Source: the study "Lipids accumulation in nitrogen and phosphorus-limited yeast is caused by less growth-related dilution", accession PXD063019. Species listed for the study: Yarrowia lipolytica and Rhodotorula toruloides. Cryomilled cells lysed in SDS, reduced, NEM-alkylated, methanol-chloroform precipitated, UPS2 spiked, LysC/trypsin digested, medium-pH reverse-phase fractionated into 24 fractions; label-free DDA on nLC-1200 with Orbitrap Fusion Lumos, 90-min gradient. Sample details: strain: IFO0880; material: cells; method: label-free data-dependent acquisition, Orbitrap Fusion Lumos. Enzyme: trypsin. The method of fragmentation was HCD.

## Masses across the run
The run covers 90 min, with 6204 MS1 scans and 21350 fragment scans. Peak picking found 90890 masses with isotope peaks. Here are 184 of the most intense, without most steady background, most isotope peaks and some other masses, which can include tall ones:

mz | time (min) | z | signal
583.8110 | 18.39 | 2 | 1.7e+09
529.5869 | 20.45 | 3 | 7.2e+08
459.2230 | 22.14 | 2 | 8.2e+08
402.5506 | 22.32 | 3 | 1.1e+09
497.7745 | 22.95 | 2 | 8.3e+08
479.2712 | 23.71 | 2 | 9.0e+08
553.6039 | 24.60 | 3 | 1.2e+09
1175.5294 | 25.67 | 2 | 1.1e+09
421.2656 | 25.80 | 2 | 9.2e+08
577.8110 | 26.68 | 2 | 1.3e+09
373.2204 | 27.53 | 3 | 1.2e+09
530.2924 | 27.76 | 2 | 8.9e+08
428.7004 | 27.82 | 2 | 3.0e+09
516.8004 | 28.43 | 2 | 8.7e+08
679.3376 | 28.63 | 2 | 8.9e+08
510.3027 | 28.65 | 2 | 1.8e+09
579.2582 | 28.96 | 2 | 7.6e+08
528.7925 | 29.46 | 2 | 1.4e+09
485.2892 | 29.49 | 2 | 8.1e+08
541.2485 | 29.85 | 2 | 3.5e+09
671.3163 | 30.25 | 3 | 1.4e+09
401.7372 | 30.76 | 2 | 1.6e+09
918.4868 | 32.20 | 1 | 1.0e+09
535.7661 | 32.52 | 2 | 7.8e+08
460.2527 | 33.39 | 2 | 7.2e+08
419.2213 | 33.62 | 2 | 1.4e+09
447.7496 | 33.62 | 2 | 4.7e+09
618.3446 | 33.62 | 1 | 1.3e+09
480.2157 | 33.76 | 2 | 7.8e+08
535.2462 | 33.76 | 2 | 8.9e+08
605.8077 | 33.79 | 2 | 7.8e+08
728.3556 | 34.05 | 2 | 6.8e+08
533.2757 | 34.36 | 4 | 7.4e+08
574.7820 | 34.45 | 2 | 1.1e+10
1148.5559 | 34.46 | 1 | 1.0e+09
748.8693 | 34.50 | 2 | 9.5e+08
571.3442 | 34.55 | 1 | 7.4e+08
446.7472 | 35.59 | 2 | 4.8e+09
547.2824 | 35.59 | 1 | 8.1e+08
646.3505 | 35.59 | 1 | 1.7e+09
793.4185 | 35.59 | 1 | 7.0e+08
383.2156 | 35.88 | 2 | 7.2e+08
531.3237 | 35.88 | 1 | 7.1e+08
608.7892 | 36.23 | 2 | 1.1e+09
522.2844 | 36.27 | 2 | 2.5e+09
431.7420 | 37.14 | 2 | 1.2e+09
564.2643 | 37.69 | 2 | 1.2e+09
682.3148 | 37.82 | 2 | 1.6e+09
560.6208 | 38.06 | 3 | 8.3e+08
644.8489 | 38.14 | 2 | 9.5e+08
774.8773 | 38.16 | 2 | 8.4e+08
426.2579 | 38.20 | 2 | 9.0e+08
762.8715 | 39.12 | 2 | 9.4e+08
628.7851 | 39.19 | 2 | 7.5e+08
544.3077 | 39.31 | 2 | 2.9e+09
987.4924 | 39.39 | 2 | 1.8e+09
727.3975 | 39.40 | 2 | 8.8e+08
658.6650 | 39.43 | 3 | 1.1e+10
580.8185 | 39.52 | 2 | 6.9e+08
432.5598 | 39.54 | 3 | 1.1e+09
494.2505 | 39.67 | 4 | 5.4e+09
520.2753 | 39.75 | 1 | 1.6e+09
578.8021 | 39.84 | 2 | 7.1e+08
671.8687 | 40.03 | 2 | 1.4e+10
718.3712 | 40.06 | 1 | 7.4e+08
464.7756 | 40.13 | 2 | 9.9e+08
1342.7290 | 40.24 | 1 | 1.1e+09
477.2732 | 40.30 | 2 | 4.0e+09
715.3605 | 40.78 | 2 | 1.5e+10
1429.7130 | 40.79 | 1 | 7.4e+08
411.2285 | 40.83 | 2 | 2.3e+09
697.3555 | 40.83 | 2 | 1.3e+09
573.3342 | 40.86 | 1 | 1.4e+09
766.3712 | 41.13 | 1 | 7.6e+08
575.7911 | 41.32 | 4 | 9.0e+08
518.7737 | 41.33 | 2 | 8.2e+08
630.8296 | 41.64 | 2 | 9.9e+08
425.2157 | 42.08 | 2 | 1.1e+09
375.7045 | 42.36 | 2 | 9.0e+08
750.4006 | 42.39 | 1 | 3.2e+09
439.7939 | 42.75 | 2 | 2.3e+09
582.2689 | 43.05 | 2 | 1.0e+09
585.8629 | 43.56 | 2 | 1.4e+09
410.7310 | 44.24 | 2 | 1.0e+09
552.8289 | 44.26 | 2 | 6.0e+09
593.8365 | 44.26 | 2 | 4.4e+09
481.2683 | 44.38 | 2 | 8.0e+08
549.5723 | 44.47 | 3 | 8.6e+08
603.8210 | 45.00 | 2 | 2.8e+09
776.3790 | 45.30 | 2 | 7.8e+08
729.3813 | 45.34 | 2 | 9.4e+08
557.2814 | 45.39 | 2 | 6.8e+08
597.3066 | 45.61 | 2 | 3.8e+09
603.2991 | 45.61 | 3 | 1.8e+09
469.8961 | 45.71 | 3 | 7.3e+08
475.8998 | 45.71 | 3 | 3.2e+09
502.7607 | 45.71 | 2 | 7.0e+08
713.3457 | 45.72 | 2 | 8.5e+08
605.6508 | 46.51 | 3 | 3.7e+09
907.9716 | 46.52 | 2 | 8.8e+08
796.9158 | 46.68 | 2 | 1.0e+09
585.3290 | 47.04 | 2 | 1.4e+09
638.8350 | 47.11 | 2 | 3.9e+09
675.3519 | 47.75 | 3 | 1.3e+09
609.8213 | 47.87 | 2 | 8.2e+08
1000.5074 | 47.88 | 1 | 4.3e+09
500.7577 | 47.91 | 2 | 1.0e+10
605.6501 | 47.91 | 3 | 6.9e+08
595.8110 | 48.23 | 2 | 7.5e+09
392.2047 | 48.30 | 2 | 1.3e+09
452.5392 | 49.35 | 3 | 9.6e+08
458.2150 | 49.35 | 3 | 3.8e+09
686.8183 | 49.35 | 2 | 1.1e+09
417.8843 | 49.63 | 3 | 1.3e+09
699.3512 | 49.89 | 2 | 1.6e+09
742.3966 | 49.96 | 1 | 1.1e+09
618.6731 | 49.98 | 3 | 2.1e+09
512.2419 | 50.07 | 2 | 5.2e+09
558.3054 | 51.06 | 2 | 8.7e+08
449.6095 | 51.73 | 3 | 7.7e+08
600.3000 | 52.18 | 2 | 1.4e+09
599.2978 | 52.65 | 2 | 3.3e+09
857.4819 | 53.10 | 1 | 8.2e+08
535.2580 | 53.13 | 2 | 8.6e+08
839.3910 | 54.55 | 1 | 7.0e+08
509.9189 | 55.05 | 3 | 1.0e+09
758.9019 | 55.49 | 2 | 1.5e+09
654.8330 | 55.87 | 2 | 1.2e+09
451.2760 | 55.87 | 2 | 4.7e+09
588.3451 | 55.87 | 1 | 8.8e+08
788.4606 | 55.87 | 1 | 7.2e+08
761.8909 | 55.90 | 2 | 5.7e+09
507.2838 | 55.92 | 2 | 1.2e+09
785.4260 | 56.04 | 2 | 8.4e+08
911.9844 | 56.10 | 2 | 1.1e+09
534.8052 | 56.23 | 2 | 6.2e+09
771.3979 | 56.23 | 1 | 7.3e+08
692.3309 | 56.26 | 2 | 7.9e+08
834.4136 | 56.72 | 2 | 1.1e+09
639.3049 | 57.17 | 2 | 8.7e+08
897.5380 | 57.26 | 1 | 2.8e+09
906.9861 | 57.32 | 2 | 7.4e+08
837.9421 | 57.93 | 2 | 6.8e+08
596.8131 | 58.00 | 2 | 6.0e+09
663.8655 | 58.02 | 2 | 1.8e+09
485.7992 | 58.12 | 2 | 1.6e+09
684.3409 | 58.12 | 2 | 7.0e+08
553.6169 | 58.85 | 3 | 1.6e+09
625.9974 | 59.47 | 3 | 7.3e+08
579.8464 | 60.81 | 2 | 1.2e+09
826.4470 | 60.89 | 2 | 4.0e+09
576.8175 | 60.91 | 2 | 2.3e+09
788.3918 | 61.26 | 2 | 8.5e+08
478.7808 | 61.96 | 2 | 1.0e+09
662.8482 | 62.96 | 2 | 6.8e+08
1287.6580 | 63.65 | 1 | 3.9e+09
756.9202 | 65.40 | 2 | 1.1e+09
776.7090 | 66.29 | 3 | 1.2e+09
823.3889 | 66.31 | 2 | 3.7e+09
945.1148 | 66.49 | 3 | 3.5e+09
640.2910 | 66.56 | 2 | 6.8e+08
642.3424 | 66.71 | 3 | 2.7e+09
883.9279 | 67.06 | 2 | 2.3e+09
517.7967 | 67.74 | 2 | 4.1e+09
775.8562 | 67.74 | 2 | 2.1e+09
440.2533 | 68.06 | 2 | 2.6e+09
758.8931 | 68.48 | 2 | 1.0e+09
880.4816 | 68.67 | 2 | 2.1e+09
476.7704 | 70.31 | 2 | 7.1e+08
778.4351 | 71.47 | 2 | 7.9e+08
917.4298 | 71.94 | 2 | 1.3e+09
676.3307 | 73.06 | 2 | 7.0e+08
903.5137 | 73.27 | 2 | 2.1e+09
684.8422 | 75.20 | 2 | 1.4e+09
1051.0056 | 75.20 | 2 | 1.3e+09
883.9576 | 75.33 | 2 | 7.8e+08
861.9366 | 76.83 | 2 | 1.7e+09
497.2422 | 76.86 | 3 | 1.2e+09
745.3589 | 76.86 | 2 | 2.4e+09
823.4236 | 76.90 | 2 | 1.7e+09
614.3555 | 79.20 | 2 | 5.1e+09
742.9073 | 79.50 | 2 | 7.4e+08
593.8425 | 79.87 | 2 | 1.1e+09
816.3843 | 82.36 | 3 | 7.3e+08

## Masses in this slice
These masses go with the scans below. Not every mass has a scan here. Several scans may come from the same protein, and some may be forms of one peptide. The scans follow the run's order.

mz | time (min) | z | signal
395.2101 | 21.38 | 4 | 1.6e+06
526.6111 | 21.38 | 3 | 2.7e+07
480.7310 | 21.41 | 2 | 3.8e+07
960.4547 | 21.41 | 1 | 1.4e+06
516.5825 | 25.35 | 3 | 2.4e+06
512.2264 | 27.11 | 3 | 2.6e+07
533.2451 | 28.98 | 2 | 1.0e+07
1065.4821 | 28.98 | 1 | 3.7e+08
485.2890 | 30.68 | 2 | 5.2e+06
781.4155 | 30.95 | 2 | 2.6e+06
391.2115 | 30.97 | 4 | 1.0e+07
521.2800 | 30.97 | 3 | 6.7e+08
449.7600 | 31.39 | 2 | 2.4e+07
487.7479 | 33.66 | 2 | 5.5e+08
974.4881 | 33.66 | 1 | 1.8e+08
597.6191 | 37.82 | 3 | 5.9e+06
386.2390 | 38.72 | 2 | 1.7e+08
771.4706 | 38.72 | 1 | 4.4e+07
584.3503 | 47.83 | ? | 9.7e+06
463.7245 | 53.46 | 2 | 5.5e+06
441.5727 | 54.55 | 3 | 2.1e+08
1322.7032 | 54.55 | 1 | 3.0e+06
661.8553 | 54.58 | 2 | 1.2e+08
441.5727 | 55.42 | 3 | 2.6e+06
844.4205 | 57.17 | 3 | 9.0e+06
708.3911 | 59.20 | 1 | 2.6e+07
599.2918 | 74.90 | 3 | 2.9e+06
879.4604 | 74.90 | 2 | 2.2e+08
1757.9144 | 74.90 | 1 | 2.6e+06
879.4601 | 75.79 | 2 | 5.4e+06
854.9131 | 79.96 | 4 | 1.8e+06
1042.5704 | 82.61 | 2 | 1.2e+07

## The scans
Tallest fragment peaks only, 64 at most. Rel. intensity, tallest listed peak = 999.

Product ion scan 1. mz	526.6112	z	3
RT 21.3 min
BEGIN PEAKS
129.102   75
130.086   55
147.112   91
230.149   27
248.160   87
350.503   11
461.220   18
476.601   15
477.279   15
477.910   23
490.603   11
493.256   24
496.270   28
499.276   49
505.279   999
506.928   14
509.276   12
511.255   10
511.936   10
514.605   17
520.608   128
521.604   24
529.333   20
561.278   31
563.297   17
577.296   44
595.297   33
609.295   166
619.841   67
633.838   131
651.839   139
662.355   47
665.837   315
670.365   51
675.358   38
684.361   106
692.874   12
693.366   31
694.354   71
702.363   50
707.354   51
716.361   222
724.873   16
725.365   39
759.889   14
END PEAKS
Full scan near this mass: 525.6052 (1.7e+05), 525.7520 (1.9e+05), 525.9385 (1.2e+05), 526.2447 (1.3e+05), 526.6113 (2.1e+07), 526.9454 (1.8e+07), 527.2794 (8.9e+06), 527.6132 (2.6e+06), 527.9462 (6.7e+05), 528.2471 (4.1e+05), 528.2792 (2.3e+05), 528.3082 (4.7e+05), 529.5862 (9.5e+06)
Identified fragments: prec-CH4SO^3 (505.279) | b11^2 (665.837) | b12^2 (716.361) | b10^2 (609.295) | prec-H2O^3 (520.608) | y1 (147.112) | y2 (248.160) | y1-H2O (129.102) | y1-NH3 (130.086) | b12-H2O^2 (707.354) | y12-H2O^2 (702.363) | b4 (561.278) | y2-H2O (230.149) | y5 (529.333) | b7^2 (461.220) | y9-CH4SO^2 (477.279) | y9^2 (509.276)
First choice: RQFEM[Oxidation]GRQPALTK, 0.99

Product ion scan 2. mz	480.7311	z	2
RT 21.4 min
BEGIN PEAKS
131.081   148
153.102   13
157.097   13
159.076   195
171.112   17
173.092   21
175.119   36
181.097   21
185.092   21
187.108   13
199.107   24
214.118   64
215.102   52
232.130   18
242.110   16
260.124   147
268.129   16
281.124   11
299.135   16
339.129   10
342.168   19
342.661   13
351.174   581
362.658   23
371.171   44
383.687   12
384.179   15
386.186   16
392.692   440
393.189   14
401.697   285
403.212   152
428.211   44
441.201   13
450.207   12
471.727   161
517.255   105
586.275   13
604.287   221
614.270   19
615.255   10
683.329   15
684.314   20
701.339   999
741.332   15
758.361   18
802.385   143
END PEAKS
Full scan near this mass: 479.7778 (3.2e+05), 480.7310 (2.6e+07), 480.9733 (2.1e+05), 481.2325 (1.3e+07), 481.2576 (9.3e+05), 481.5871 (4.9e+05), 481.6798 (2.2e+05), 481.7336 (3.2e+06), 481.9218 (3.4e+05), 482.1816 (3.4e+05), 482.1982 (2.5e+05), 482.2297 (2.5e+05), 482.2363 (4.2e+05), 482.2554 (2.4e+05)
Identified fragments: y6 (701.339) | y6^2 (351.174) | y7-H2O^2 (392.692) | y7^2 (401.697) | y5 (604.287) | b2 (159.076) | prec-H2O^2 (471.727) | y3 (403.212) | a2 (131.081) | b3 (260.124) | y7 (802.385) | y4 (517.255) | y8-H2O^2 (428.211) | y1 (175.119) | internal-TP (199.107) | internal-TP-H2O (181.097) | internal-AT (173.092) | internal-PS (185.092) | y6-NH3 (684.314) | y6-H2O^2 (342.168) | a3 (232.130) | internal-TP-CO (171.112) | y3-NH3 (386.186) | internal-PSN (299.135) | y6-H2O (683.329) | internal-PS-CO (157.097) | y5-H2O (586.275) | y6-NH3^2 (342.661) | internal-PSN-H2O (281.124)
First choice: SATPSNPMR, 0.99

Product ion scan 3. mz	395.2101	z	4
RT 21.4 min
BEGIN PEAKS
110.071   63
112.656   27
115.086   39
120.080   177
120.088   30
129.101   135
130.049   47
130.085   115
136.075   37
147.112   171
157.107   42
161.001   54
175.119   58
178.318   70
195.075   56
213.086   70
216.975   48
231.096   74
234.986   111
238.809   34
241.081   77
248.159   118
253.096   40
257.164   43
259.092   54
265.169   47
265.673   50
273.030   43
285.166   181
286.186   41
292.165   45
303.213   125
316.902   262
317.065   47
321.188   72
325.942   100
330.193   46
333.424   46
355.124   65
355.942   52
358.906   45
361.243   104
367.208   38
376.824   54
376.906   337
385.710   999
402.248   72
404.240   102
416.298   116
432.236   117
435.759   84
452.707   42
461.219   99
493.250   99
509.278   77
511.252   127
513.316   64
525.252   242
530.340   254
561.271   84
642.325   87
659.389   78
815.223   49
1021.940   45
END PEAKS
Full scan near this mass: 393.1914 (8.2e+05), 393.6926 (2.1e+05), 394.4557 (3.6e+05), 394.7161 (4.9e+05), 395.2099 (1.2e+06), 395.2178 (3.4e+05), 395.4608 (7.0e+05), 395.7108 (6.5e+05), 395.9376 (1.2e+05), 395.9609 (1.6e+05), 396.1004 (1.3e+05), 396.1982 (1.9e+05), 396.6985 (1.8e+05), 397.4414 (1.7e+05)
The same neutral mass as scan 1, at another charge and at about the same time. Recurring here: that scan's b4, b7^2, y1, y2 and y9^2.
Identified fragments: b8^2 (525.252) | b2 (285.166) | F immonium (120.080) | y1 (147.112) | y1-H2O (129.101) | y2 (248.159) | b3 (432.236) | y1-NH3 (130.085) | y3 (361.243) | a3 (404.240) | b7^2 (461.219) | b4 (561.271) | y8^2 (435.759) | y9^2 (509.278) | y5^2 (265.169) | b7-NH3^2 (452.707)
First choice: RQFEM[Oxidation]GRQPALTK, 0.99

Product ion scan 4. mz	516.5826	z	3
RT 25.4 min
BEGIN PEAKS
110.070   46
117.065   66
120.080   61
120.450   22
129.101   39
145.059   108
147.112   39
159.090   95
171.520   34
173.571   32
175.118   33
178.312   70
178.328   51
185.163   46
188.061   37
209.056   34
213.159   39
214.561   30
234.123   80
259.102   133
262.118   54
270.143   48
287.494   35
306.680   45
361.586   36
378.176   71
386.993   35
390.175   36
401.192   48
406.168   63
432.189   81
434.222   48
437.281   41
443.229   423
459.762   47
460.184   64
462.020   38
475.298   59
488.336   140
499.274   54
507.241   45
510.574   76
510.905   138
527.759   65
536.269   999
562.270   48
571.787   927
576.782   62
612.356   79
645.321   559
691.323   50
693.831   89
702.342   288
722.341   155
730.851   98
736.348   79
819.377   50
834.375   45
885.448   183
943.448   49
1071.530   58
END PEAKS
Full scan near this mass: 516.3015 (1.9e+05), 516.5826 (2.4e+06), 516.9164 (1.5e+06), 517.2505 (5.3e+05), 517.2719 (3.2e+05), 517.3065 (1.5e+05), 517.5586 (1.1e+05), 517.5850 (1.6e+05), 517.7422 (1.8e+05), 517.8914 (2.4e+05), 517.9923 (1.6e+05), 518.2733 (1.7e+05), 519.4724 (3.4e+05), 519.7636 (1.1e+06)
Identified fragments: y9^2 (536.269) | y10^2 (571.787) | y11^2 (645.321) | y8^2 (443.229) | y12^2 (702.342) | y8 (885.448) | y13-NH3^2 (722.341) | prec-NH3^3 (510.905) | b3 (259.102) | b2 (145.059) | y13^2 (730.851) | W immonium (159.090) | y12-NH3^2 (693.831) | internal-NF-CO (234.123) | y5 (612.356) | prec-H2O^3 (510.574) | a4 (378.176) | a2 (117.065) | y9-NH3^2 (527.759) | b5-NH3 (460.184) | b4 (406.168) | F immonium (120.080) | y4 (475.298) | y9 (1071.530) | internal-NF (262.118) | y8-H2O^2 (434.222) | H immonium (110.070) | y5^2 (306.680) | y1 (147.112) | y1-H2O (129.101) | internal-GNFA (390.175)
First choice: SGNFAWGSEHATRK, 0.99

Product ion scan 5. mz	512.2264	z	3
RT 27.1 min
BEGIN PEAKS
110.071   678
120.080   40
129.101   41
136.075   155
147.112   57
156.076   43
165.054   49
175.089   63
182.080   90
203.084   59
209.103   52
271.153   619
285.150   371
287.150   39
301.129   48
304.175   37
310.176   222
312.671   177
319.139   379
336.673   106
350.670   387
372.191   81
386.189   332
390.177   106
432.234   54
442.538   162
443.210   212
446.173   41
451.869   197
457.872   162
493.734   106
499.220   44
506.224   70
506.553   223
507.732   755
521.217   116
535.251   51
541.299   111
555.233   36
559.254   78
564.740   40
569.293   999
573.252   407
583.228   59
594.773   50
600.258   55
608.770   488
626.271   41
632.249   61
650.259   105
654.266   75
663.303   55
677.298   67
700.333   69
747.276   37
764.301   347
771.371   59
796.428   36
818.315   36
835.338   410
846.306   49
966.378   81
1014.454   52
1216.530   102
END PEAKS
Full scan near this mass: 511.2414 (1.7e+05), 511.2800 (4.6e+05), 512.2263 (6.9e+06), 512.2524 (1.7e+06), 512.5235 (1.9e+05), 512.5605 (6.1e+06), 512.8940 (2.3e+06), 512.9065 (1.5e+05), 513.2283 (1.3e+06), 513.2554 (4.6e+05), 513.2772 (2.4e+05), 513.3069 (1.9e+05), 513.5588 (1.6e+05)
Identified fragments: b4 (569.293) | b8^2 (507.732) | H immonium (110.071) | b10^2 (608.770) | y7 (835.338) | b9^2 (573.252) | b5^2 (350.670) | y2 (319.139) | b4^2 (285.150) | y6 (764.301) | b6^2 (386.189) | prec-NH3^3 (506.553) | b7^2 (443.210) | Y immonium (136.075) | y4 (521.217) | a4 (541.299) | y3 (390.177) | y5 (650.259) | b10 (1216.530) | y1 (182.080) | y8 (966.378) | prec-H2O^3 (506.224) | b5 (700.333) | b11^2 (677.298) | internal-MA-CO (175.089) | y5-H2O (632.249) | b6 (771.371) | internal-MA (203.084) | b10-NH3^2 (600.258) | b3 (432.234) | internal-AH (209.103) | b8 (1014.454) | y2-H2O (301.129) | b8-NH3^2 (499.220) | F immonium (120.080) | b9-NH3^2 (564.740) | b2-NH3 (287.150) | b2 (304.175) | y6-NH3 (747.276) | y7-NH3 (818.315)
First choice: FRQHMANEMAHY, 0.99

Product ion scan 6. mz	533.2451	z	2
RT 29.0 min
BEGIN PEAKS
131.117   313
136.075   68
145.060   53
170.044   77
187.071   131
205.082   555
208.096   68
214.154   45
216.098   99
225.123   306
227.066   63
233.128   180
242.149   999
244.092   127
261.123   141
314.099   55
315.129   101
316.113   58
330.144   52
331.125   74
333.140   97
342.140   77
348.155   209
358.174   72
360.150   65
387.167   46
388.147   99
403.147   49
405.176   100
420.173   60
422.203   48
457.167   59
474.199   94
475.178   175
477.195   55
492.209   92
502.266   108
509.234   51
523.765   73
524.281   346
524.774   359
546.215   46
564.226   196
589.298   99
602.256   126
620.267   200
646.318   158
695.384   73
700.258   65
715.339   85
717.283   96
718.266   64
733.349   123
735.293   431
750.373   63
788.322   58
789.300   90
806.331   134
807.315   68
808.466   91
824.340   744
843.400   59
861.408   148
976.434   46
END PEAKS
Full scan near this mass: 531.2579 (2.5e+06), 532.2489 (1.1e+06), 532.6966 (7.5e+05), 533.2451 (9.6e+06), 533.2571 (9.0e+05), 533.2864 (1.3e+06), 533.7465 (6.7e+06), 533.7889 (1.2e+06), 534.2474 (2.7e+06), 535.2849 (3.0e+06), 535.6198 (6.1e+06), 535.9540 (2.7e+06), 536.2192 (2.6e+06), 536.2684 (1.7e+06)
Identified fragments: b2 (242.149) | y8 (824.340) | y2 (205.082) | b2-NH3 (225.123) | internal-PYS (348.155) | internal-PYSGSQ (620.267) | y6 (564.226) | internal-PY-CO (233.128) | b6 (646.318) | b8 (861.408) | internal-PY (261.123) | y8-H2O (806.331) | y2-H2O (187.071) | internal-QD (244.092) | b7 (733.349) | b4 (502.266) | y3-H2O (315.129) | internal-PYSG (405.176) | b5 (589.298) | internal-SQ (216.098) | internal-GSQD (388.147) | y3 (333.140) | internal-PYSGS (492.209) | b7-H2O (715.339) | internal-SQD (331.125) | Y immonium (136.075) | y8-NH3 (807.315) | internal-SGSQ (360.150) | y4 (420.173) | b8-H2O (843.400) | y3-NH3 (316.113) | y5 (477.195) | internal-SG (145.060) | internal-PYS-H2O (330.144) | y4-NH3 (403.147) | b9 (976.434) | y6-H2O (546.215) | a2 (214.154)
First choice: LQPYSGSQDA, 0.99

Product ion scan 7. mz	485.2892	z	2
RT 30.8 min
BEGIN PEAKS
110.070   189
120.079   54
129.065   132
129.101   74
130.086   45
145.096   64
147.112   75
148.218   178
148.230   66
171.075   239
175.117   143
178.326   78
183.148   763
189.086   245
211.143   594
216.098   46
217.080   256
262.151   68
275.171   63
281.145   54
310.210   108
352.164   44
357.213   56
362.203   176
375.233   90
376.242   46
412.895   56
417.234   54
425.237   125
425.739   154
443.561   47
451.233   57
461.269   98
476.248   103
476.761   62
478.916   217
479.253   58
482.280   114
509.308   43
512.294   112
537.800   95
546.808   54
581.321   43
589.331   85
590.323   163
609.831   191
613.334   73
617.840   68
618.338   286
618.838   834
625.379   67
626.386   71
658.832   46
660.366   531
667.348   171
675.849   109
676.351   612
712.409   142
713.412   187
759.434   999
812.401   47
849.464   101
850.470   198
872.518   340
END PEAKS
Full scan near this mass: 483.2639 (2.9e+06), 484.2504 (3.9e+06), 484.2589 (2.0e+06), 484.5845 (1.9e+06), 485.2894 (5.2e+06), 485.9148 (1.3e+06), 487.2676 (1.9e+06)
Identified fragments: y7 (759.434) | a2 (183.148) | b2 (211.143) | y6 (660.366) | y8 (872.518) | y3 (362.203) | b3 (310.210) | y4 (461.269) | y5 (589.331) | y1 (147.112) | y1-H2O (129.101) | y2 (275.171) | y1-NH3 (130.086) | b5 (509.308)
First choice: PLVAQVSQK, 0.99

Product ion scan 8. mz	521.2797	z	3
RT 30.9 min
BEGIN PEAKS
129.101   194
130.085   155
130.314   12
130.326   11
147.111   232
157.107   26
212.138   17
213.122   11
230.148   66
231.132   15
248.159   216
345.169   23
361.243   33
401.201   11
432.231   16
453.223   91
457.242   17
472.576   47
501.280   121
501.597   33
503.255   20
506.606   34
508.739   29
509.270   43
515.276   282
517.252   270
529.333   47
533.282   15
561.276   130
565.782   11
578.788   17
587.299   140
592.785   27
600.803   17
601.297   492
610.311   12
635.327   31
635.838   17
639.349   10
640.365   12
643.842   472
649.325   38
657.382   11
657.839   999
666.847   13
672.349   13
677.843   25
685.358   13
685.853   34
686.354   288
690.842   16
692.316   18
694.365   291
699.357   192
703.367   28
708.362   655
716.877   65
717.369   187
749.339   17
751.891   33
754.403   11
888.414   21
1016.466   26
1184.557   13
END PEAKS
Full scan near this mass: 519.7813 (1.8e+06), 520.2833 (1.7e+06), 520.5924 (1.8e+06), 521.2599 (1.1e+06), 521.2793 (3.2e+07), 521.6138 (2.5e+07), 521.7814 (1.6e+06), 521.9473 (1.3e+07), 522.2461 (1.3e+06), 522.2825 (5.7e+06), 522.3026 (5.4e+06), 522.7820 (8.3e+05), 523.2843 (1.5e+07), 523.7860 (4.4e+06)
Compared with scan 3, this peptide measures about 15.99 Da lighter. Recurring here: that scan's b3, b4, y1, y2 and y3. Shifted by that mass, divided by the ion's charge: scan 3's b7^2 to 453.223, b8^2 to 517.252, y9^2 to 501.280.
Identified fragments: b11^2 (657.839) | b12^2 (708.362) | b10^2 (601.297) | y12-H2O^2 (694.365) | prec-H2O^3 (515.276) | b8^2 (517.252) | y1 (147.111) | y2 (248.159) | y1-H2O (129.101) | b12-H2O^2 (699.357) | y1-NH3 (130.085) | b4 (561.276) | y9^2 (501.280) | b7^2 (453.223) | y2-H2O (230.148) | y5 (529.333) | b11-NH3^2 (649.325) | y3 (361.243) | b8-NH3^2 (508.739) | y12^2 (703.367) | b10-NH3^2 (592.785) | b8-NH3 (1016.466) | internal-MGR (345.169) | b7-NH3 (888.414) | b5 (692.316) | b6 (749.339) | b3 (432.231) | a4 (533.282) | y2-NH3 (231.132) | b10-NH3 (1184.557) | y6-NH3 (640.365) | b9^2 (565.782)
First choice: RQFEMGRQPALTK, 0.99

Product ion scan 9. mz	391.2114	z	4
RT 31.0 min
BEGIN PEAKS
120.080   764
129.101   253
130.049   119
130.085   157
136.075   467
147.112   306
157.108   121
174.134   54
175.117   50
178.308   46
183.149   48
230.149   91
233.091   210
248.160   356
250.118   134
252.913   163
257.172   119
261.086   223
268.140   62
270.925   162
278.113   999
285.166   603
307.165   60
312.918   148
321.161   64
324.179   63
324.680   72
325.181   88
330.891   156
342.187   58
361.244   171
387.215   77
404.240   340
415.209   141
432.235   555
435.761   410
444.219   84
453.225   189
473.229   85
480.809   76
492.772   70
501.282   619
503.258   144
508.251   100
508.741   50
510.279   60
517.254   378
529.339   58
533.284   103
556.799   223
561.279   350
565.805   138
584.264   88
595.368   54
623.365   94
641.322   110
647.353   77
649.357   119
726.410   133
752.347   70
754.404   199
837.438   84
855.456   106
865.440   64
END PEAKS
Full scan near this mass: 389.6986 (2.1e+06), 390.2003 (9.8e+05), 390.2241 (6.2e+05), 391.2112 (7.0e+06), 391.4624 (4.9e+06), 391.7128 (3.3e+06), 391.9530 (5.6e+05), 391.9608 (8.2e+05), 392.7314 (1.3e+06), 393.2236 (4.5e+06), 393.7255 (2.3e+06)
Same neutral mass as scan 8, at another charge and at about the same time. Recurring here: that scan's b4, b7^2, b8^2, y1, y2, y3, y5 and y9^2.
Identified fragments: F immonium (120.080) | y9^2 (501.282) | b2 (285.166) | b3 (432.235) | y8^2 (435.761) | b8^2 (517.254) | y2 (248.160) | b4 (561.279) | a3 (404.240) | y1 (147.112) | y1-H2O (129.101) | y10-H2O^2 (556.799) | b7^2 (453.225) | y3 (361.244) | y1-NH3 (130.085) | b3-NH3 (415.209) | y10^2 (565.805) | a2 (257.172) | a4 (533.284) | b8-H2O^2 (508.251) | y2-H2O (230.149) | internal-MGRQ (473.229) | b7-H2O^2 (444.219) | y9-NH3^2 (492.772) | b2-NH3 (268.140) | internal-GRQ (342.187) | y5 (529.339) | b8-NH3^2 (508.741)
First choice: RQFEMGRQPALTK, 0.99

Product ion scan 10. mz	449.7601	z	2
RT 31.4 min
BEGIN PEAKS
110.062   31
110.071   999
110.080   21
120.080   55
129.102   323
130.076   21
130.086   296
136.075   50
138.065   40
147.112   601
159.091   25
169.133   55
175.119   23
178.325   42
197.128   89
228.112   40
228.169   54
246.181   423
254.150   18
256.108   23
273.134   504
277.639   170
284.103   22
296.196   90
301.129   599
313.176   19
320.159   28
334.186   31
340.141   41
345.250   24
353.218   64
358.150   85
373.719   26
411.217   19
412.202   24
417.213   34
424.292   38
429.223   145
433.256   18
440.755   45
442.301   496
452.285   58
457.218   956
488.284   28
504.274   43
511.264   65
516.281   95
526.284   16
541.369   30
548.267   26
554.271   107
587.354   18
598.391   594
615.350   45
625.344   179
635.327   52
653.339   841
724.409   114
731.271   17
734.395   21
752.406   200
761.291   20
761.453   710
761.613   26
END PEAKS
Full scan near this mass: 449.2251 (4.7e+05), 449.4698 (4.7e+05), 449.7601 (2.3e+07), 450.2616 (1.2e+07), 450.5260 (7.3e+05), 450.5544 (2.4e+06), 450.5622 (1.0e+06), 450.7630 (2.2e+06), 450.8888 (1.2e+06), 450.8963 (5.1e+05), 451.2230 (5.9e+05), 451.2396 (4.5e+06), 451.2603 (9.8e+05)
Identified fragments: H immonium (110.071) | b4 (457.218) | b6 (653.339) | y7 (761.453) | y1 (147.112) | b2 (301.129) | y6 (598.391) | a2 (273.134) | y4 (442.301) | y2 (246.181) | y1-H2O (129.102) | y1-NH3 (130.086) | b7 (752.406) | a6 (625.344) | b5^2 (277.639) | a4 (429.223) | a7 (724.409) | b5 (554.271) | internal-VPV (296.196) | internal-VP (197.128) | b3 (358.150) | internal-GVPV (353.218) | internal-VP-CO (169.133) | y2-H2O (228.169) | b6-H2O (635.327) | Y immonium (136.075) | prec-H2O^2 (440.755) | b3-H2O (340.141) | y4-H2O (424.292) | internal-YGVP (417.213) | y5 (541.369) | internal-YGV (320.159) | y3 (345.250) | b7-H2O (734.395) | internal-GVP (254.150)
First choice: HYGVPVVK, 0.99

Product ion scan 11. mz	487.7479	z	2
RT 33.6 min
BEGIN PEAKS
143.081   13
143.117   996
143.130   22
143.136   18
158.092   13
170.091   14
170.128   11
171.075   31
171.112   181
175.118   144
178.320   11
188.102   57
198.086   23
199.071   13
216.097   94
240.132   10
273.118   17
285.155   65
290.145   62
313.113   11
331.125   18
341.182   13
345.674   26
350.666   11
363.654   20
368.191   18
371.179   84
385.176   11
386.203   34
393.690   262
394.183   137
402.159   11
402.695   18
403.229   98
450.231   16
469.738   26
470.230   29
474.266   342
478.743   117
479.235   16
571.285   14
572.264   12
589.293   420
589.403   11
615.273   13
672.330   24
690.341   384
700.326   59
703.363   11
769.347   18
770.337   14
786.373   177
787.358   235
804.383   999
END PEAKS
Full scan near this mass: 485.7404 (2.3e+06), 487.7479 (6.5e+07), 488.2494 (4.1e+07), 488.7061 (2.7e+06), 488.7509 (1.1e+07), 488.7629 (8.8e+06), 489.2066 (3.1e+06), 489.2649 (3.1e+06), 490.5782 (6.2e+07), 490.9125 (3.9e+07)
Identified fragments: y7 (804.383) | a2 (143.117) | y5 (589.293) | y6 (690.341) | y4 (474.266) | y7-H2O^2 (393.690) | y7-NH3 (787.358) | b2 (171.112) | y7-H2O (786.373) | y1 (175.118) | y7-NH3^2 (394.183) | prec-H2O^2 (478.743) | y3 (403.229) | internal-NT (216.097) | b3 (285.155) | y2 (290.145) | internal-NT-CO (188.102) | b4 (386.203) | y6^2 (345.674) | y6-H2O (672.330) | internal-NT-H2O (198.086) | internal-NTD (331.125) | y7^2 (402.695) | b4-H2O (368.191) | y2-NH3 (273.118) | y8-H2O^2 (450.231) | prec-NH3^2 (479.235) | y5-H2O (571.285) | y1-NH3 (158.092) | b6 (572.264) | internal-NTD-H2O (313.113) | internal-NTDA (402.159)
First choice: GINTDALDR, 0.99

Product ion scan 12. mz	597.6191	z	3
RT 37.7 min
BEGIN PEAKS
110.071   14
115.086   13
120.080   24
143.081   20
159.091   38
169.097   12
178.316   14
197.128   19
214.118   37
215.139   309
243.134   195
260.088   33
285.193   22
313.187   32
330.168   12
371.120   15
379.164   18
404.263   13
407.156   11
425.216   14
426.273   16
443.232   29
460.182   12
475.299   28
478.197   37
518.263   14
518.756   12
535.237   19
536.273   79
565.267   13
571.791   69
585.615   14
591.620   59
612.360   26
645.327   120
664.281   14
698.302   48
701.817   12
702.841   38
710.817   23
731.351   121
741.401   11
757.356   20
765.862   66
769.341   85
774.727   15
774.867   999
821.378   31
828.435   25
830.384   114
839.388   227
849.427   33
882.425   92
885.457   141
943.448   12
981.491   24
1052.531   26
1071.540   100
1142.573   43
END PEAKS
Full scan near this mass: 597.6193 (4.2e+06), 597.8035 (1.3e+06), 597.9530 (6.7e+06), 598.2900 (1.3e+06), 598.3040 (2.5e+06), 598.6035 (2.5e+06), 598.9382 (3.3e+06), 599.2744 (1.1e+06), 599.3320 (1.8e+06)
Against scan 4, this peptide measures about 243.11 Da heavier. The peaks in common include that scan's y4, y5, y8, y8^2, y9, y9^2, y10^2 and y11^2.
Identified fragments: y14^2 (774.867) | a2 (215.139) | y15^2 (839.388) | b2 (243.134) | y8 (885.457) | y13^2 (731.351) | y11^2 (645.327) | y15-H2O^2 (830.384) | y9 (1071.540) | y9^2 (536.273) | y10^2 (571.791) | y14-H2O^2 (765.862) | prec-H2O^3 (591.620) | y10 (1142.573) | y12^2 (702.841) | W immonium (159.091) | internal-SGN[Deamidated] (260.088) | y8^2 (443.232) | y4 (475.299) | y5 (612.360) | y7 (828.435) | F immonium (120.080) | H immonium (110.071) | y3 (404.263) | internal-WGSE (460.182) | b3 (330.168) | y6 (741.401) | internal-SGN[Deamidated]F (407.156)
First choice: LESGN[Deamidated]FAWGSEHATRK, 0.99

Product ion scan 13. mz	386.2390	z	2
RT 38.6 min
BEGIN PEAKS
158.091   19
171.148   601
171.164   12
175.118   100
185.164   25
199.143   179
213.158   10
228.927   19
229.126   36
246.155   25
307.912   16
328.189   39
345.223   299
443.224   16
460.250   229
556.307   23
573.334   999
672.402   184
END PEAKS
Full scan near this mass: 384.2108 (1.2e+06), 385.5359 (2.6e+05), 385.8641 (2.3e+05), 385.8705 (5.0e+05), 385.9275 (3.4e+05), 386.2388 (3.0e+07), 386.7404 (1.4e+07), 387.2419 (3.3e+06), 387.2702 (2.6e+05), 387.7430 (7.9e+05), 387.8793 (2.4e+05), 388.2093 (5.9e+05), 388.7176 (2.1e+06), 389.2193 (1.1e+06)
Identified fragments: y5 (573.334) | a2 (171.148) | y3 (345.223) | y4 (460.250) | y6 (672.402) | b2 (199.143) | y1 (175.118) | y6-NH3^2 (328.189) | y2-NH3 (229.126) | internal-VL-CO (185.164) | y2 (246.155) | y5-NH3 (556.307) | y1-NH3 (158.091) | y4-NH3 (443.224) | internal-VL (213.158)
First choice: VVLDVAR, 0.99

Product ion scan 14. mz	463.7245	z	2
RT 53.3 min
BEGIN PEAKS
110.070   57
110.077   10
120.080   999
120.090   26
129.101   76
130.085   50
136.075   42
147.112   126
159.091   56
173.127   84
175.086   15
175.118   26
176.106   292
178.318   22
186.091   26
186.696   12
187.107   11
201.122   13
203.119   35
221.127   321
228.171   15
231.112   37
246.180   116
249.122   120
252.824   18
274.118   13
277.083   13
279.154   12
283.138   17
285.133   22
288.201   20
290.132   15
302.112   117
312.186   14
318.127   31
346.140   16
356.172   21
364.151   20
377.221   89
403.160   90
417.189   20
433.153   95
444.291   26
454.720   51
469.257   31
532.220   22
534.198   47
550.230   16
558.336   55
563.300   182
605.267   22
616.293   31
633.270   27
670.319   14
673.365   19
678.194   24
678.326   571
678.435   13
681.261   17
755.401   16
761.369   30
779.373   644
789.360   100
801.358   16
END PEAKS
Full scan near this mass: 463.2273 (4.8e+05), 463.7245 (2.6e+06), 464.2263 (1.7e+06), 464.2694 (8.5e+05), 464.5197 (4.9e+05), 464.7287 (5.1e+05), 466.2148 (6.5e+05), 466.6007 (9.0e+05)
Identified fragments: F immonium (120.080) | y6 (779.373) | y5 (678.326) | a2 (221.127) | y4 (563.300) | y1 (147.112) | b2 (249.122) | internal-DW (302.112) | y2 (246.180) | internal-DWM (433.153) | internal-TDW (403.160) | y3 (377.221) | y1-H2O (129.101) | W immonium (159.091) | prec-H2O^2 (454.720) | y1-NH3 (130.085) | internal-TDWM (534.198) | b2-H2O (231.112) | internal-WM (318.127) | y6-H2O (761.369) | b4-H2O (532.220) | b3 (364.151) | b5 (681.261) | b4 (550.230) | b3-H2O (346.140) | internal-WM-CO (290.132) | y2-H2O (228.171) | internal-DW-CO (274.118)
First choice: FTDWMVK, 0.99

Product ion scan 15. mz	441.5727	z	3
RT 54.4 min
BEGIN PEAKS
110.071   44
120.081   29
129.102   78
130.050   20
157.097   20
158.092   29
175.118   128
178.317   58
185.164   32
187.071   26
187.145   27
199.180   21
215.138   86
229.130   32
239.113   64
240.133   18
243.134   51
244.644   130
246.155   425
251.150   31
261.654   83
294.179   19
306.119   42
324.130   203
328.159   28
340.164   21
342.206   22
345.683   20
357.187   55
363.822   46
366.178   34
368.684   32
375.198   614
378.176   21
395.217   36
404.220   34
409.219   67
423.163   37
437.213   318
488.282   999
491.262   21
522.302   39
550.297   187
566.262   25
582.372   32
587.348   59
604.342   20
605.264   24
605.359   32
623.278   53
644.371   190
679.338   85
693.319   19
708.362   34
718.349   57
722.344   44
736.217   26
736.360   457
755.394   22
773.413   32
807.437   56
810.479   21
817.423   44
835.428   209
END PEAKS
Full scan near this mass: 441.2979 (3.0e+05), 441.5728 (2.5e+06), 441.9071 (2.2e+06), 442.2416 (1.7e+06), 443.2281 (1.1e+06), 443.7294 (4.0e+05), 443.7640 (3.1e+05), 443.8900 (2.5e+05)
Identified fragments: y4 (488.282) | y3 (375.198) | b7 (736.360) | y2 (246.155) | b4 (437.213) | b8 (835.428) | b3 (324.130) | y6 (644.371) | b5 (550.297) | y4^2 (244.644) | y1 (175.118) | internal-IE-CO (215.138) | b6 (679.338) | internal-GV-CO (129.102) | a4 (409.219) | y5 (587.348) | b7-H2O (718.349) | a8 (807.437) | y3-H2O (357.187) | internal-IE (243.134) | H immonium (110.071) | b8-H2O (817.423) | b3-H2O (306.119) | a5 (522.302) | a7 (708.362) | internal-DHL (366.178) | y2-NH3 (229.130) | b7^2 (368.684) | y7 (773.413) | internal-HL (251.150) | y1-NH3 (158.092) | b2 (187.071) | internal-GV (157.097) | y5^2 (294.179)
First choice: ADHLIEGVLEAR, 0.99

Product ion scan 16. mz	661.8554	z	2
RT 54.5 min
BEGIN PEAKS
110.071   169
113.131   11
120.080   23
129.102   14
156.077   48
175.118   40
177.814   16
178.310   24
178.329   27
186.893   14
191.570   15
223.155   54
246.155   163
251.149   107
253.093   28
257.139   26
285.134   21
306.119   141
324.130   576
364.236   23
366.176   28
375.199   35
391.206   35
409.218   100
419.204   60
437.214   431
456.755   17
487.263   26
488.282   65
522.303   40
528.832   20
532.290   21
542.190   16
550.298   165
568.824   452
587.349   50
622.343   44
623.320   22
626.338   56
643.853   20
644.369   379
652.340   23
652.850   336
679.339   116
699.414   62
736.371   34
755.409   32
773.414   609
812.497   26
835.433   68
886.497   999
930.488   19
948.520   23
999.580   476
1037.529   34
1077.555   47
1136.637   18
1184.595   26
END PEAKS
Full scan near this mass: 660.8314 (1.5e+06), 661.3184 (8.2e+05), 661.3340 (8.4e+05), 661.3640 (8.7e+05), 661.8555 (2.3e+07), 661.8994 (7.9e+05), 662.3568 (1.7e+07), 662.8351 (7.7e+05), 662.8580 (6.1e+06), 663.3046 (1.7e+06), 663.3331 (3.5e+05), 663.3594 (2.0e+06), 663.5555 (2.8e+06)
Same neutral mass as scan 15, in a different charge state and at about the same time. Shared peaks include that scan's b8, y1, y2, y3, y4, y5, y6 and y7.
Identified fragments: y8 (886.497) | y7 (773.414) | b3 (324.130) | y9 (999.580) | y10^2 (568.824) | b4 (437.214) | y6 (644.369) | prec-H2O^2 (652.850) | H immonium (110.071) | b5 (550.298) | y2 (246.155) | b3-H2O (306.119) | b6 (679.339) | internal-HL (251.149) | b8-H2O^2 (409.218) | b8 (835.433) | y4 (488.282) | b4-H2O (419.204) | y11^2 (626.338) | internal-HL-CO (223.155) | y5 (587.349) | b10 (1077.555) | y1 (175.118) | a5 (522.303) | y3 (375.199) | y7-H2O (755.409) | internal-DH (253.093) | internal-DHL (366.176) | internal-HLI (364.236) | b9 (948.520) | b5-H2O (532.290) | y10 (1136.637)
First choice: ADHLIEGVLEAR, 0.99

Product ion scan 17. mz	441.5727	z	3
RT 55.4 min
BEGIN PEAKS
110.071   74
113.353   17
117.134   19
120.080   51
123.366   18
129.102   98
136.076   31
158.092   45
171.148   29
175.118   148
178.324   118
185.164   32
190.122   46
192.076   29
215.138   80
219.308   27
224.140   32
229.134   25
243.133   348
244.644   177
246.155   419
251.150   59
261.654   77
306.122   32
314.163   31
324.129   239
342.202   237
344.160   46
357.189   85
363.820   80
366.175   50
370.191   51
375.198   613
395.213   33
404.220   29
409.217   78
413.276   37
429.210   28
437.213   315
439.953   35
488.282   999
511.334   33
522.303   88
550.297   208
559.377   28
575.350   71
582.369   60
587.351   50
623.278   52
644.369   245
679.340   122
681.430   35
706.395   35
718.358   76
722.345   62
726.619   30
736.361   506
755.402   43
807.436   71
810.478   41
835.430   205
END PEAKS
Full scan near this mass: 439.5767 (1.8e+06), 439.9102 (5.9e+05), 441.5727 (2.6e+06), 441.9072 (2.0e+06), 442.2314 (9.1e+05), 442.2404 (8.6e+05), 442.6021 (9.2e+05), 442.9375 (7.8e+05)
The same precursor as scan 15. The peaks in common include that scan's b8, y1, y2, y3, y4, y4^2, y5 and y6.
Identified fragments: y4 (488.282) | y3 (375.198) | b7 (736.361) | y2 (246.155) | internal-IE (243.133) | b4 (437.213) | y6 (644.369) | b3 (324.129) | internal-VLE (342.202) | b5 (550.297) | b8 (835.430) | y4^2 (244.644) | y1 (175.118) | b6 (679.340) | a5 (522.303) | y3-H2O (357.189) | internal-IE-CO (215.138) | b8-H2O^2 (409.217) | H immonium (110.071) | a8 (807.436) | internal-HL (251.150) | internal-DHL (366.175) | y5 (587.351) | y1-NH3 (158.092) | y7-H2O (755.402) | b3-H2O (306.122)
First choice: ADHLIEGVLEAR, 0.99

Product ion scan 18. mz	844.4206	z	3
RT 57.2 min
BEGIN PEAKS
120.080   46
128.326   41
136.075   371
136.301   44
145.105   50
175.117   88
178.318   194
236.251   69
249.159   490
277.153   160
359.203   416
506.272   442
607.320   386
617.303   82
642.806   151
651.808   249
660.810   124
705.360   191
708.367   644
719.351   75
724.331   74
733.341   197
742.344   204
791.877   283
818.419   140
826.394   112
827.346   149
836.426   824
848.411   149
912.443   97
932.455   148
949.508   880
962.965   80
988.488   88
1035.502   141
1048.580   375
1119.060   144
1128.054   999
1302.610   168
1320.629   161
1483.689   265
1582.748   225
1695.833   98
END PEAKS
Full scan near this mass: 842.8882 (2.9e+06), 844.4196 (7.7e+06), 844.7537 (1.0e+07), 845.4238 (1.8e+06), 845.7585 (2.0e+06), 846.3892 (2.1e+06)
Identified fragments: y21^2 (1128.054) | y8 (949.508) | y7 (836.426) | y6 (708.367) | a2 (249.159) | y4 (506.272) | y3 (359.203) | y5 (607.320) | y9 (1048.580) | Y immonium (136.075) | b15^2 (791.877) | b14 (1483.689) | b13-H2O^2 (651.808) | b15 (1582.748) | b14^2 (742.344) | b14-H2O^2 (733.341) | b6 (705.360) | b13-H2O (1302.610) | b13 (1320.629) | b2 (277.153) | b16^2 (848.411) | y21-H2O^2 (1119.060) | y19^2 (1035.502) | y7-H2O (818.419) | b13^2 (660.810) | b16 (1695.833) | b17^2 (912.443) | y1 (175.117) | b9 (988.488) | b12^2 (617.303) | b18^2 (962.965) | F immonium (120.080)
First choice: YINASRPGEASSSYVLQTTFPSR, 0.99

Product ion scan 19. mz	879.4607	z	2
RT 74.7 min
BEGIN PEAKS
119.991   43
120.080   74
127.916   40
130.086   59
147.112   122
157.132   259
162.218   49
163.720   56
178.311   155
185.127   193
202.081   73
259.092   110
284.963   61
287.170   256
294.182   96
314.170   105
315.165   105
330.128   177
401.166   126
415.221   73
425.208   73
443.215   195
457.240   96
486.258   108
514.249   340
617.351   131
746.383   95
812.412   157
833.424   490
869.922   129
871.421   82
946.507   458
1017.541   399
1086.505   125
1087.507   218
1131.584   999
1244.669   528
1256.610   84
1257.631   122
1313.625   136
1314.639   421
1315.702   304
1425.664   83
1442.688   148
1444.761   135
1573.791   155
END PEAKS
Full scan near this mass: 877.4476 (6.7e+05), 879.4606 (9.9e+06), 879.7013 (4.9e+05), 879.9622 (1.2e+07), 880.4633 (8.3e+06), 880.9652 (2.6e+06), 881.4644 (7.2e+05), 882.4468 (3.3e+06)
Identified fragments: y10 (1131.584) | y11 (1244.669) | y7 (833.424) | y8 (946.507) | y9 (1017.541) | b5 (514.249) | y12 (1315.702) | a2 (157.132) | b4 (443.215) | b2 (185.127) | internal-EEA (330.128) | b8 (812.412) | y14 (1573.791) | y13 (1444.761) | y5 (617.351) | y1 (147.112) | internal-EE (259.092) | b3 (314.170) | y6 (746.383) | y1-NH3 (130.086)
First choice: AIEEAINALSEEELVK, 0.99
Likely also present: SGGIQGGITNGEDIYFK, 2+, precursor 878.43. Ions: b3 (202.081) | y2 (294.182) | b4 (315.165) | y3 (457.240) | y7 (871.421) | y9 (1086.505) | y11 (1256.610) | y12 (1313.625)

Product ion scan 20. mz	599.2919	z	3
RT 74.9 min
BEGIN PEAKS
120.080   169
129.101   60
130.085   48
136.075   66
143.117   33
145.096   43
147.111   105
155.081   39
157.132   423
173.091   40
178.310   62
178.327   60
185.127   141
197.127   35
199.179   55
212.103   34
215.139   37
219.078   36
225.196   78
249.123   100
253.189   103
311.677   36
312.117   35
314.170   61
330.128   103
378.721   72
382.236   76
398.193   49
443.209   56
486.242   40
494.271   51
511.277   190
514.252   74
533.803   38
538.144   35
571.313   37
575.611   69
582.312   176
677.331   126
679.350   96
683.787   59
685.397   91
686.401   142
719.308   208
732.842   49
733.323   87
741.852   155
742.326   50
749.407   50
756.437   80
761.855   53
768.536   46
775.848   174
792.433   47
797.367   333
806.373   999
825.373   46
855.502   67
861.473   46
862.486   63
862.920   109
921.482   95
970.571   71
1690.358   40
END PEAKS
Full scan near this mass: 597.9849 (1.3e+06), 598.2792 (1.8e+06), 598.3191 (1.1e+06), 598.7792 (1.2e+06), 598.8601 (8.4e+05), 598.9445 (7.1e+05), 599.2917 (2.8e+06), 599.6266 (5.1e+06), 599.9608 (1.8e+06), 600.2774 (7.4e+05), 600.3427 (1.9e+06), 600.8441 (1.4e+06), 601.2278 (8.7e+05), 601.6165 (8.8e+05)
Identified fragments: y14^2 (806.373) | a2 (157.132) | y14-H2O^2 (797.367) | y13^2 (741.852) | b2 (185.127) | y12^2 (677.331) | y15^2 (862.920) | y1 (147.111) | internal-EEA (330.128) | b5 (514.252) | y15^3 (575.611) | b3 (314.170) | y1-H2O (129.101) | b4 (443.209) | y13-H2O^2 (732.842) | y1-NH3 (130.085) | internal-EEA-H2O (312.117)
First choice: AIEEAINALSEEELVK with a calcium ion in place of two protons (+37.947 Da); the site is not settled, 0.40

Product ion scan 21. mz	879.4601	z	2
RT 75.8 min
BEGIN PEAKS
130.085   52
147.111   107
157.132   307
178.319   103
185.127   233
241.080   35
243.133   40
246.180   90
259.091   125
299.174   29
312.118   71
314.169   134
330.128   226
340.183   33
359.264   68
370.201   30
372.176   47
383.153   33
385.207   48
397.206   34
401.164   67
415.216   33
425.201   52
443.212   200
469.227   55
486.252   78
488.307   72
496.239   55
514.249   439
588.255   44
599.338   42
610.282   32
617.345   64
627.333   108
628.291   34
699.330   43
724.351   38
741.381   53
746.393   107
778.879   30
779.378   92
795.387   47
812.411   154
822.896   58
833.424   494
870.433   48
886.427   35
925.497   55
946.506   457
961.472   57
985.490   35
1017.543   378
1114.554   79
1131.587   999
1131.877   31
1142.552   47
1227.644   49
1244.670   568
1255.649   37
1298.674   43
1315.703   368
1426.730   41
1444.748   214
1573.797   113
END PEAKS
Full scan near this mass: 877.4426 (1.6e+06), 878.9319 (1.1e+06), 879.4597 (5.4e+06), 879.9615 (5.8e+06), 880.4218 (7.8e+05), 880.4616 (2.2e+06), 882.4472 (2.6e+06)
The same precursor as scan 19. Recurring here: that scan's y7, y8, y9, y10, y11, y12, y13 and y14.
Identified fragments: y10 (1131.587) | y11 (1244.670) | y7 (833.424) | y8 (946.506) | b5 (514.249) | y9 (1017.543) | y12 (1315.703) | a2 (157.132) | b2 (185.127) | internal-EEA (330.128) | y13 (1444.748) | b4 (443.212) | b8 (812.411) | b3 (314.169) | internal-EE (259.091) | y14 (1573.797) | b6 (627.333) | y6 (746.393) | y1 (147.111) | y2 (246.180) | y10-NH3 (1114.554) | a5 (486.252) | y4 (488.307) | internal-EEA-H2O (312.118) | y3 (359.264) | y5 (617.345) | b9 (925.497) | b5-H2O (496.239) | b7 (741.381) | b4-H2O (425.201) | y1-NH3 (130.085) | y11-NH3 (1227.644) | b8-NH3 (795.387) | internal-IEE (372.176) | y12-NH3 (1298.674) | y5-H2O (599.338) | y13-H2O (1426.730) | internal-IE (243.133) | b7-NH3 (724.351) | internal-EE-H2O (241.080) | a4 (415.216) | y14-NH3^2 (778.879)
First choice: AIEEAINALSEEELVK, 0.99

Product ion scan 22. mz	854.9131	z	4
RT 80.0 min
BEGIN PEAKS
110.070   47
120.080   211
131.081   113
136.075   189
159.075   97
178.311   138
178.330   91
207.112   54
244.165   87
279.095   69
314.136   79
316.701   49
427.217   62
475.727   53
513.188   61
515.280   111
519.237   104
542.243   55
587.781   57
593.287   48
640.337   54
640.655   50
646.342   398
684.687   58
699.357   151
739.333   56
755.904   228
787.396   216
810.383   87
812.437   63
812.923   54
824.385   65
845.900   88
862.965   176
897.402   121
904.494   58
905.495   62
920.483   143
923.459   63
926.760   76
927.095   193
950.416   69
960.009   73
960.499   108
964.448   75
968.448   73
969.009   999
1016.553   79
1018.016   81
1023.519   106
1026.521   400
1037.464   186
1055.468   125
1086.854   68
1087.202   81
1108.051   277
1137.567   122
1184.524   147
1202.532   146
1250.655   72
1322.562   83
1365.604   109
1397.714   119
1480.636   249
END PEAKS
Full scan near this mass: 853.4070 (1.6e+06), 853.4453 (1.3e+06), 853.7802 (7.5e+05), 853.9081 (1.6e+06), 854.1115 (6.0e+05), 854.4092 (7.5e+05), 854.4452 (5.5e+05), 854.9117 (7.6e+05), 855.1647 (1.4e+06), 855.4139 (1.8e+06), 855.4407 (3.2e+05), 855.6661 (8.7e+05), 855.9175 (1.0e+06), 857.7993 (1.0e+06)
Identified fragments: y19^2 (969.009) | y20^2 (1026.521) | y19^3 (646.342) | y21^2 (1108.051) | b14 (1480.636) | y15^2 (755.904) | y9 (787.396) | F immonium (120.080) | Y immonium (136.075) | b11-H2O (1037.464) | y17^2 (862.965) | y14^2 (699.357) | b12-H2O (1184.524) | b12 (1202.532) | y18^2 (920.483) | b11 (1055.468) | y12 (1137.567) | b9 (897.402) | y14 (1397.714) | a2 (131.081) | y5 (515.280) | b13 (1365.604) | y19-NH3^2 (960.499) | y11 (1023.519) | b11-H2O^2 (519.237) | b2 (159.075) | b8 (810.383) | y2 (244.165) | y20-NH3^2 (1018.016) | internal-PDT (314.136) | y19-H2O^2 (960.009) | b10 (968.448) | y13 (1250.655) | b10-H2O (950.416) | internal-YD (279.095) | y31^3 (1086.854) | y16^2 (812.437) | internal-PDTL (427.217) | y20^3 (684.687) | b7 (739.333) | b10-H2O^2 (475.727) | H immonium (110.070)
First choice: SASQDLHASASFYDPDTLLFLNHVGGSAPSSPK, 0.99

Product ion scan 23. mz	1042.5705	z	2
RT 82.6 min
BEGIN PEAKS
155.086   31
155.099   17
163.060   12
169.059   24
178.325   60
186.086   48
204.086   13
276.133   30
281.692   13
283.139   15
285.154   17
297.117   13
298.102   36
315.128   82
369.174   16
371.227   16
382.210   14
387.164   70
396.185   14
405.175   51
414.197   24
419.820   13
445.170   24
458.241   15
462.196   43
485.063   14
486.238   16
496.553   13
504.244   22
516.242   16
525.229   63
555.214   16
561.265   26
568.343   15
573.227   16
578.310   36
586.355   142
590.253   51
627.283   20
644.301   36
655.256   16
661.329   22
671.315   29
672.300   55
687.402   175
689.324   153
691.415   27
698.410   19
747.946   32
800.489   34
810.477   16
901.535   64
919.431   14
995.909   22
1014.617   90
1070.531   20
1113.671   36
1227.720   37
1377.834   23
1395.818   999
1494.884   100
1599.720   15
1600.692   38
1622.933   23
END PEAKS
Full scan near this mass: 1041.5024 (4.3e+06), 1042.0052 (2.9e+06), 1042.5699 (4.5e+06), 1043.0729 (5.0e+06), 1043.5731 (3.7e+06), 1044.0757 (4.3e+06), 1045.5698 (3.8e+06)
Identified fragments: y13 (1395.818) | y6 (687.402) | b6 (689.324) | y5 (586.355) | y14 (1494.884) | y9 (1014.617) | b3 (315.128) | internal-QEF-H2O (387.164) | y8 (901.535) | b6-NH3 (672.300) | b5 (590.253) | internal-QEF (405.175) | b2 (186.086) | b4 (462.196) | y11 (1227.720) | b3-NH3 (298.102) | y10 (1113.671) | y7 (800.489) | y14^2 (747.946) | internal-FQ (276.133) | b6-H2O (671.315) | b2-NH3 (169.059) | b4-NH3 (445.170) | y15 (1622.933) | a6 (661.329) | internal-EFQV (504.244) | b10 (1070.531) | y13^2 (698.410) | internal-ANV (285.154) | y3-NH3 (371.227) | b5-NH3 (573.227) | y5-H2O (568.343) | internal-PAN (283.139) | internal-VPAN (382.210) | b3-H2O (297.117)
First choice: GQEFQVPANVLTITPTQIK, 0.99

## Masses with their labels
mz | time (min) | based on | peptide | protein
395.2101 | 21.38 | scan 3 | RQFEM[Oxidation]GRQPALTK | 40S ribosomal protein S8 (A0A061BDN5)
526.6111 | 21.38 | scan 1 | RQFEM[Oxidation]GRQPALTK | 40S ribosomal protein S8 (A0A061BDN5)
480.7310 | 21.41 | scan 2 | SATPSNPMR | UBX domain-containing protein 1 (A0A2S9ZYH1)
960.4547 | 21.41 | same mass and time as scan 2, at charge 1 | SATPSNPMR | UBX domain-containing protein 1 (A0A2S9ZYH1)
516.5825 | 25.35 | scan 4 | SGNFAWGSEHATRK | 40S ribosomal protein S8 (A0A061BDN5)
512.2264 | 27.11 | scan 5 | FRQHMANEMAHY | glycine--tRNA ligase (A0A2T0A7F7)
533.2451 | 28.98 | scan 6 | LQPYSGSQDA | glycine--tRNA ligase (A0A2T0A7F7)
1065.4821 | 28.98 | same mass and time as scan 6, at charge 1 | LQPYSGSQDA | glycine--tRNA ligase (A0A2T0A7F7)
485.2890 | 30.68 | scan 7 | PLVAQVSQK | glycine--tRNA ligase (A0A2T0A7F7)
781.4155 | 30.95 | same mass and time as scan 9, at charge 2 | RQFEMGRQPALTK | 40S ribosomal protein S8 (A0A061BDN5)
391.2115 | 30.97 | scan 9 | RQFEMGRQPALTK | 40S ribosomal protein S8 (A0A061BDN5)
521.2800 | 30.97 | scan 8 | RQFEMGRQPALTK | 40S ribosomal protein S8 (A0A061BDN5)
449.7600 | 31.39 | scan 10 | HYGVPVVK | 40S ribosomal protein S8 (A0A061BDN5)
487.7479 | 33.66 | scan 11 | GINTDALDR | V-type proton ATPase catalytic subunit A (A0A0K3CE16)
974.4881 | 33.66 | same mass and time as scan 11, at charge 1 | GINTDALDR | V-type proton ATPase catalytic subunit A (A0A0K3CE16)
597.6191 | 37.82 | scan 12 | LESGN[Deamidated]FAWGSEHATRK | 40S ribosomal protein S8 (A0A061BDN5)
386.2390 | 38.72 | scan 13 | VVLDVAR | V-type proton ATPase catalytic subunit A (A0A0K3CE16)
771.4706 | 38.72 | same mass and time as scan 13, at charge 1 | VVLDVAR | V-type proton ATPase catalytic subunit A (A0A0K3CE16)
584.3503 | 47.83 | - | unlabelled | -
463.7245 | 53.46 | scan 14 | FTDWMVK | glycine--tRNA ligase (A0A2T0A7F7)
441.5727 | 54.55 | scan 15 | ADHLIEGVLEAR | glycine--tRNA ligase (A0A2T0A7F7)
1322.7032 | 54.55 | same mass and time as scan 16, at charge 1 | ADHLIEGVLEAR | glycine--tRNA ligase (A0A2T0A7F7)
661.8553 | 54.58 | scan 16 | ADHLIEGVLEAR | glycine--tRNA ligase (A0A2T0A7F7)
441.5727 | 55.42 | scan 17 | ADHLIEGVLEAR | glycine--tRNA ligase (A0A2T0A7F7)
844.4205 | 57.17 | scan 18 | YINASRPGEASSSYVLQTTFPSR | UBX domain-containing protein 1 (A0A2S9ZYH1)
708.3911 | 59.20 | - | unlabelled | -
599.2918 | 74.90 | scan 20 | AIEEAINALSEEELVK, carrying a calcium ion in place of two protons (+37.947 Da) at an undetermined site (only a guess) | glycine--tRNA ligase (A0A2T0A7F7), if the peptide is right
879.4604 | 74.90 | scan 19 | AIEEAINALSEEELVK | glycine--tRNA ligase (A0A2T0A7F7)
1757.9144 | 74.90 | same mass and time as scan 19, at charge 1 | AIEEAINALSEEELVK | glycine--tRNA ligase (A0A2T0A7F7)
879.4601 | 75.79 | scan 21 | AIEEAINALSEEELVK | glycine--tRNA ligase (A0A2T0A7F7)
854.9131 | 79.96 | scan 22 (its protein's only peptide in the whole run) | SASQDLHASASFYDPDTLLFLNHVGGSAPSSPK | BY PROTMAP: gi|342319567|gb|EGU11514.1| Signal transducer [Rhodotorula glutinis ATCC 204091] (A0A0K3CF94) (rests on one peptide)
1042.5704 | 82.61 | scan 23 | GQEFQVPANVLTITPTQIK | glycine--tRNA ligase (A0A2T0A7F7)

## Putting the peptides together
- Scans 1, 3, 4, 8, 9, 10 and 12: 4 peptides of 40S ribosomal protein S8 (RHTO0S_10e04632g, A0A061BDN5). These scans cover residues 25-37, 60-75 and 116-123 of its 212 residues.
- Scans 2 and 18: 2 peptides of UBX domain-containing protein 1 (AAT19DRAFT_10963, A0A2S9ZYH1). These scans cover residues 112-120 and 435-457 of its 481 residues.
- Scans 5, 6, 7, 14, 15, 16, 17, 19, 21 and 23: 7 peptides of glycine--tRNA ligase (AAT19DRAFT_15504, A0A2T0A7F7). These scans cover residues 167-173, 183-194, 428-439, 513-528, 545-563, 628-636 and 720-729 of its 729 residues. Scan 20 may belong here too.
- Scans 11 and 13: 2 peptides of V-type proton ATPase catalytic subunit A (FGENESH: predicted gene_7.230, A0A0K3CE16). These scans cover residues 126-134 and 512-518 of its 631 residues.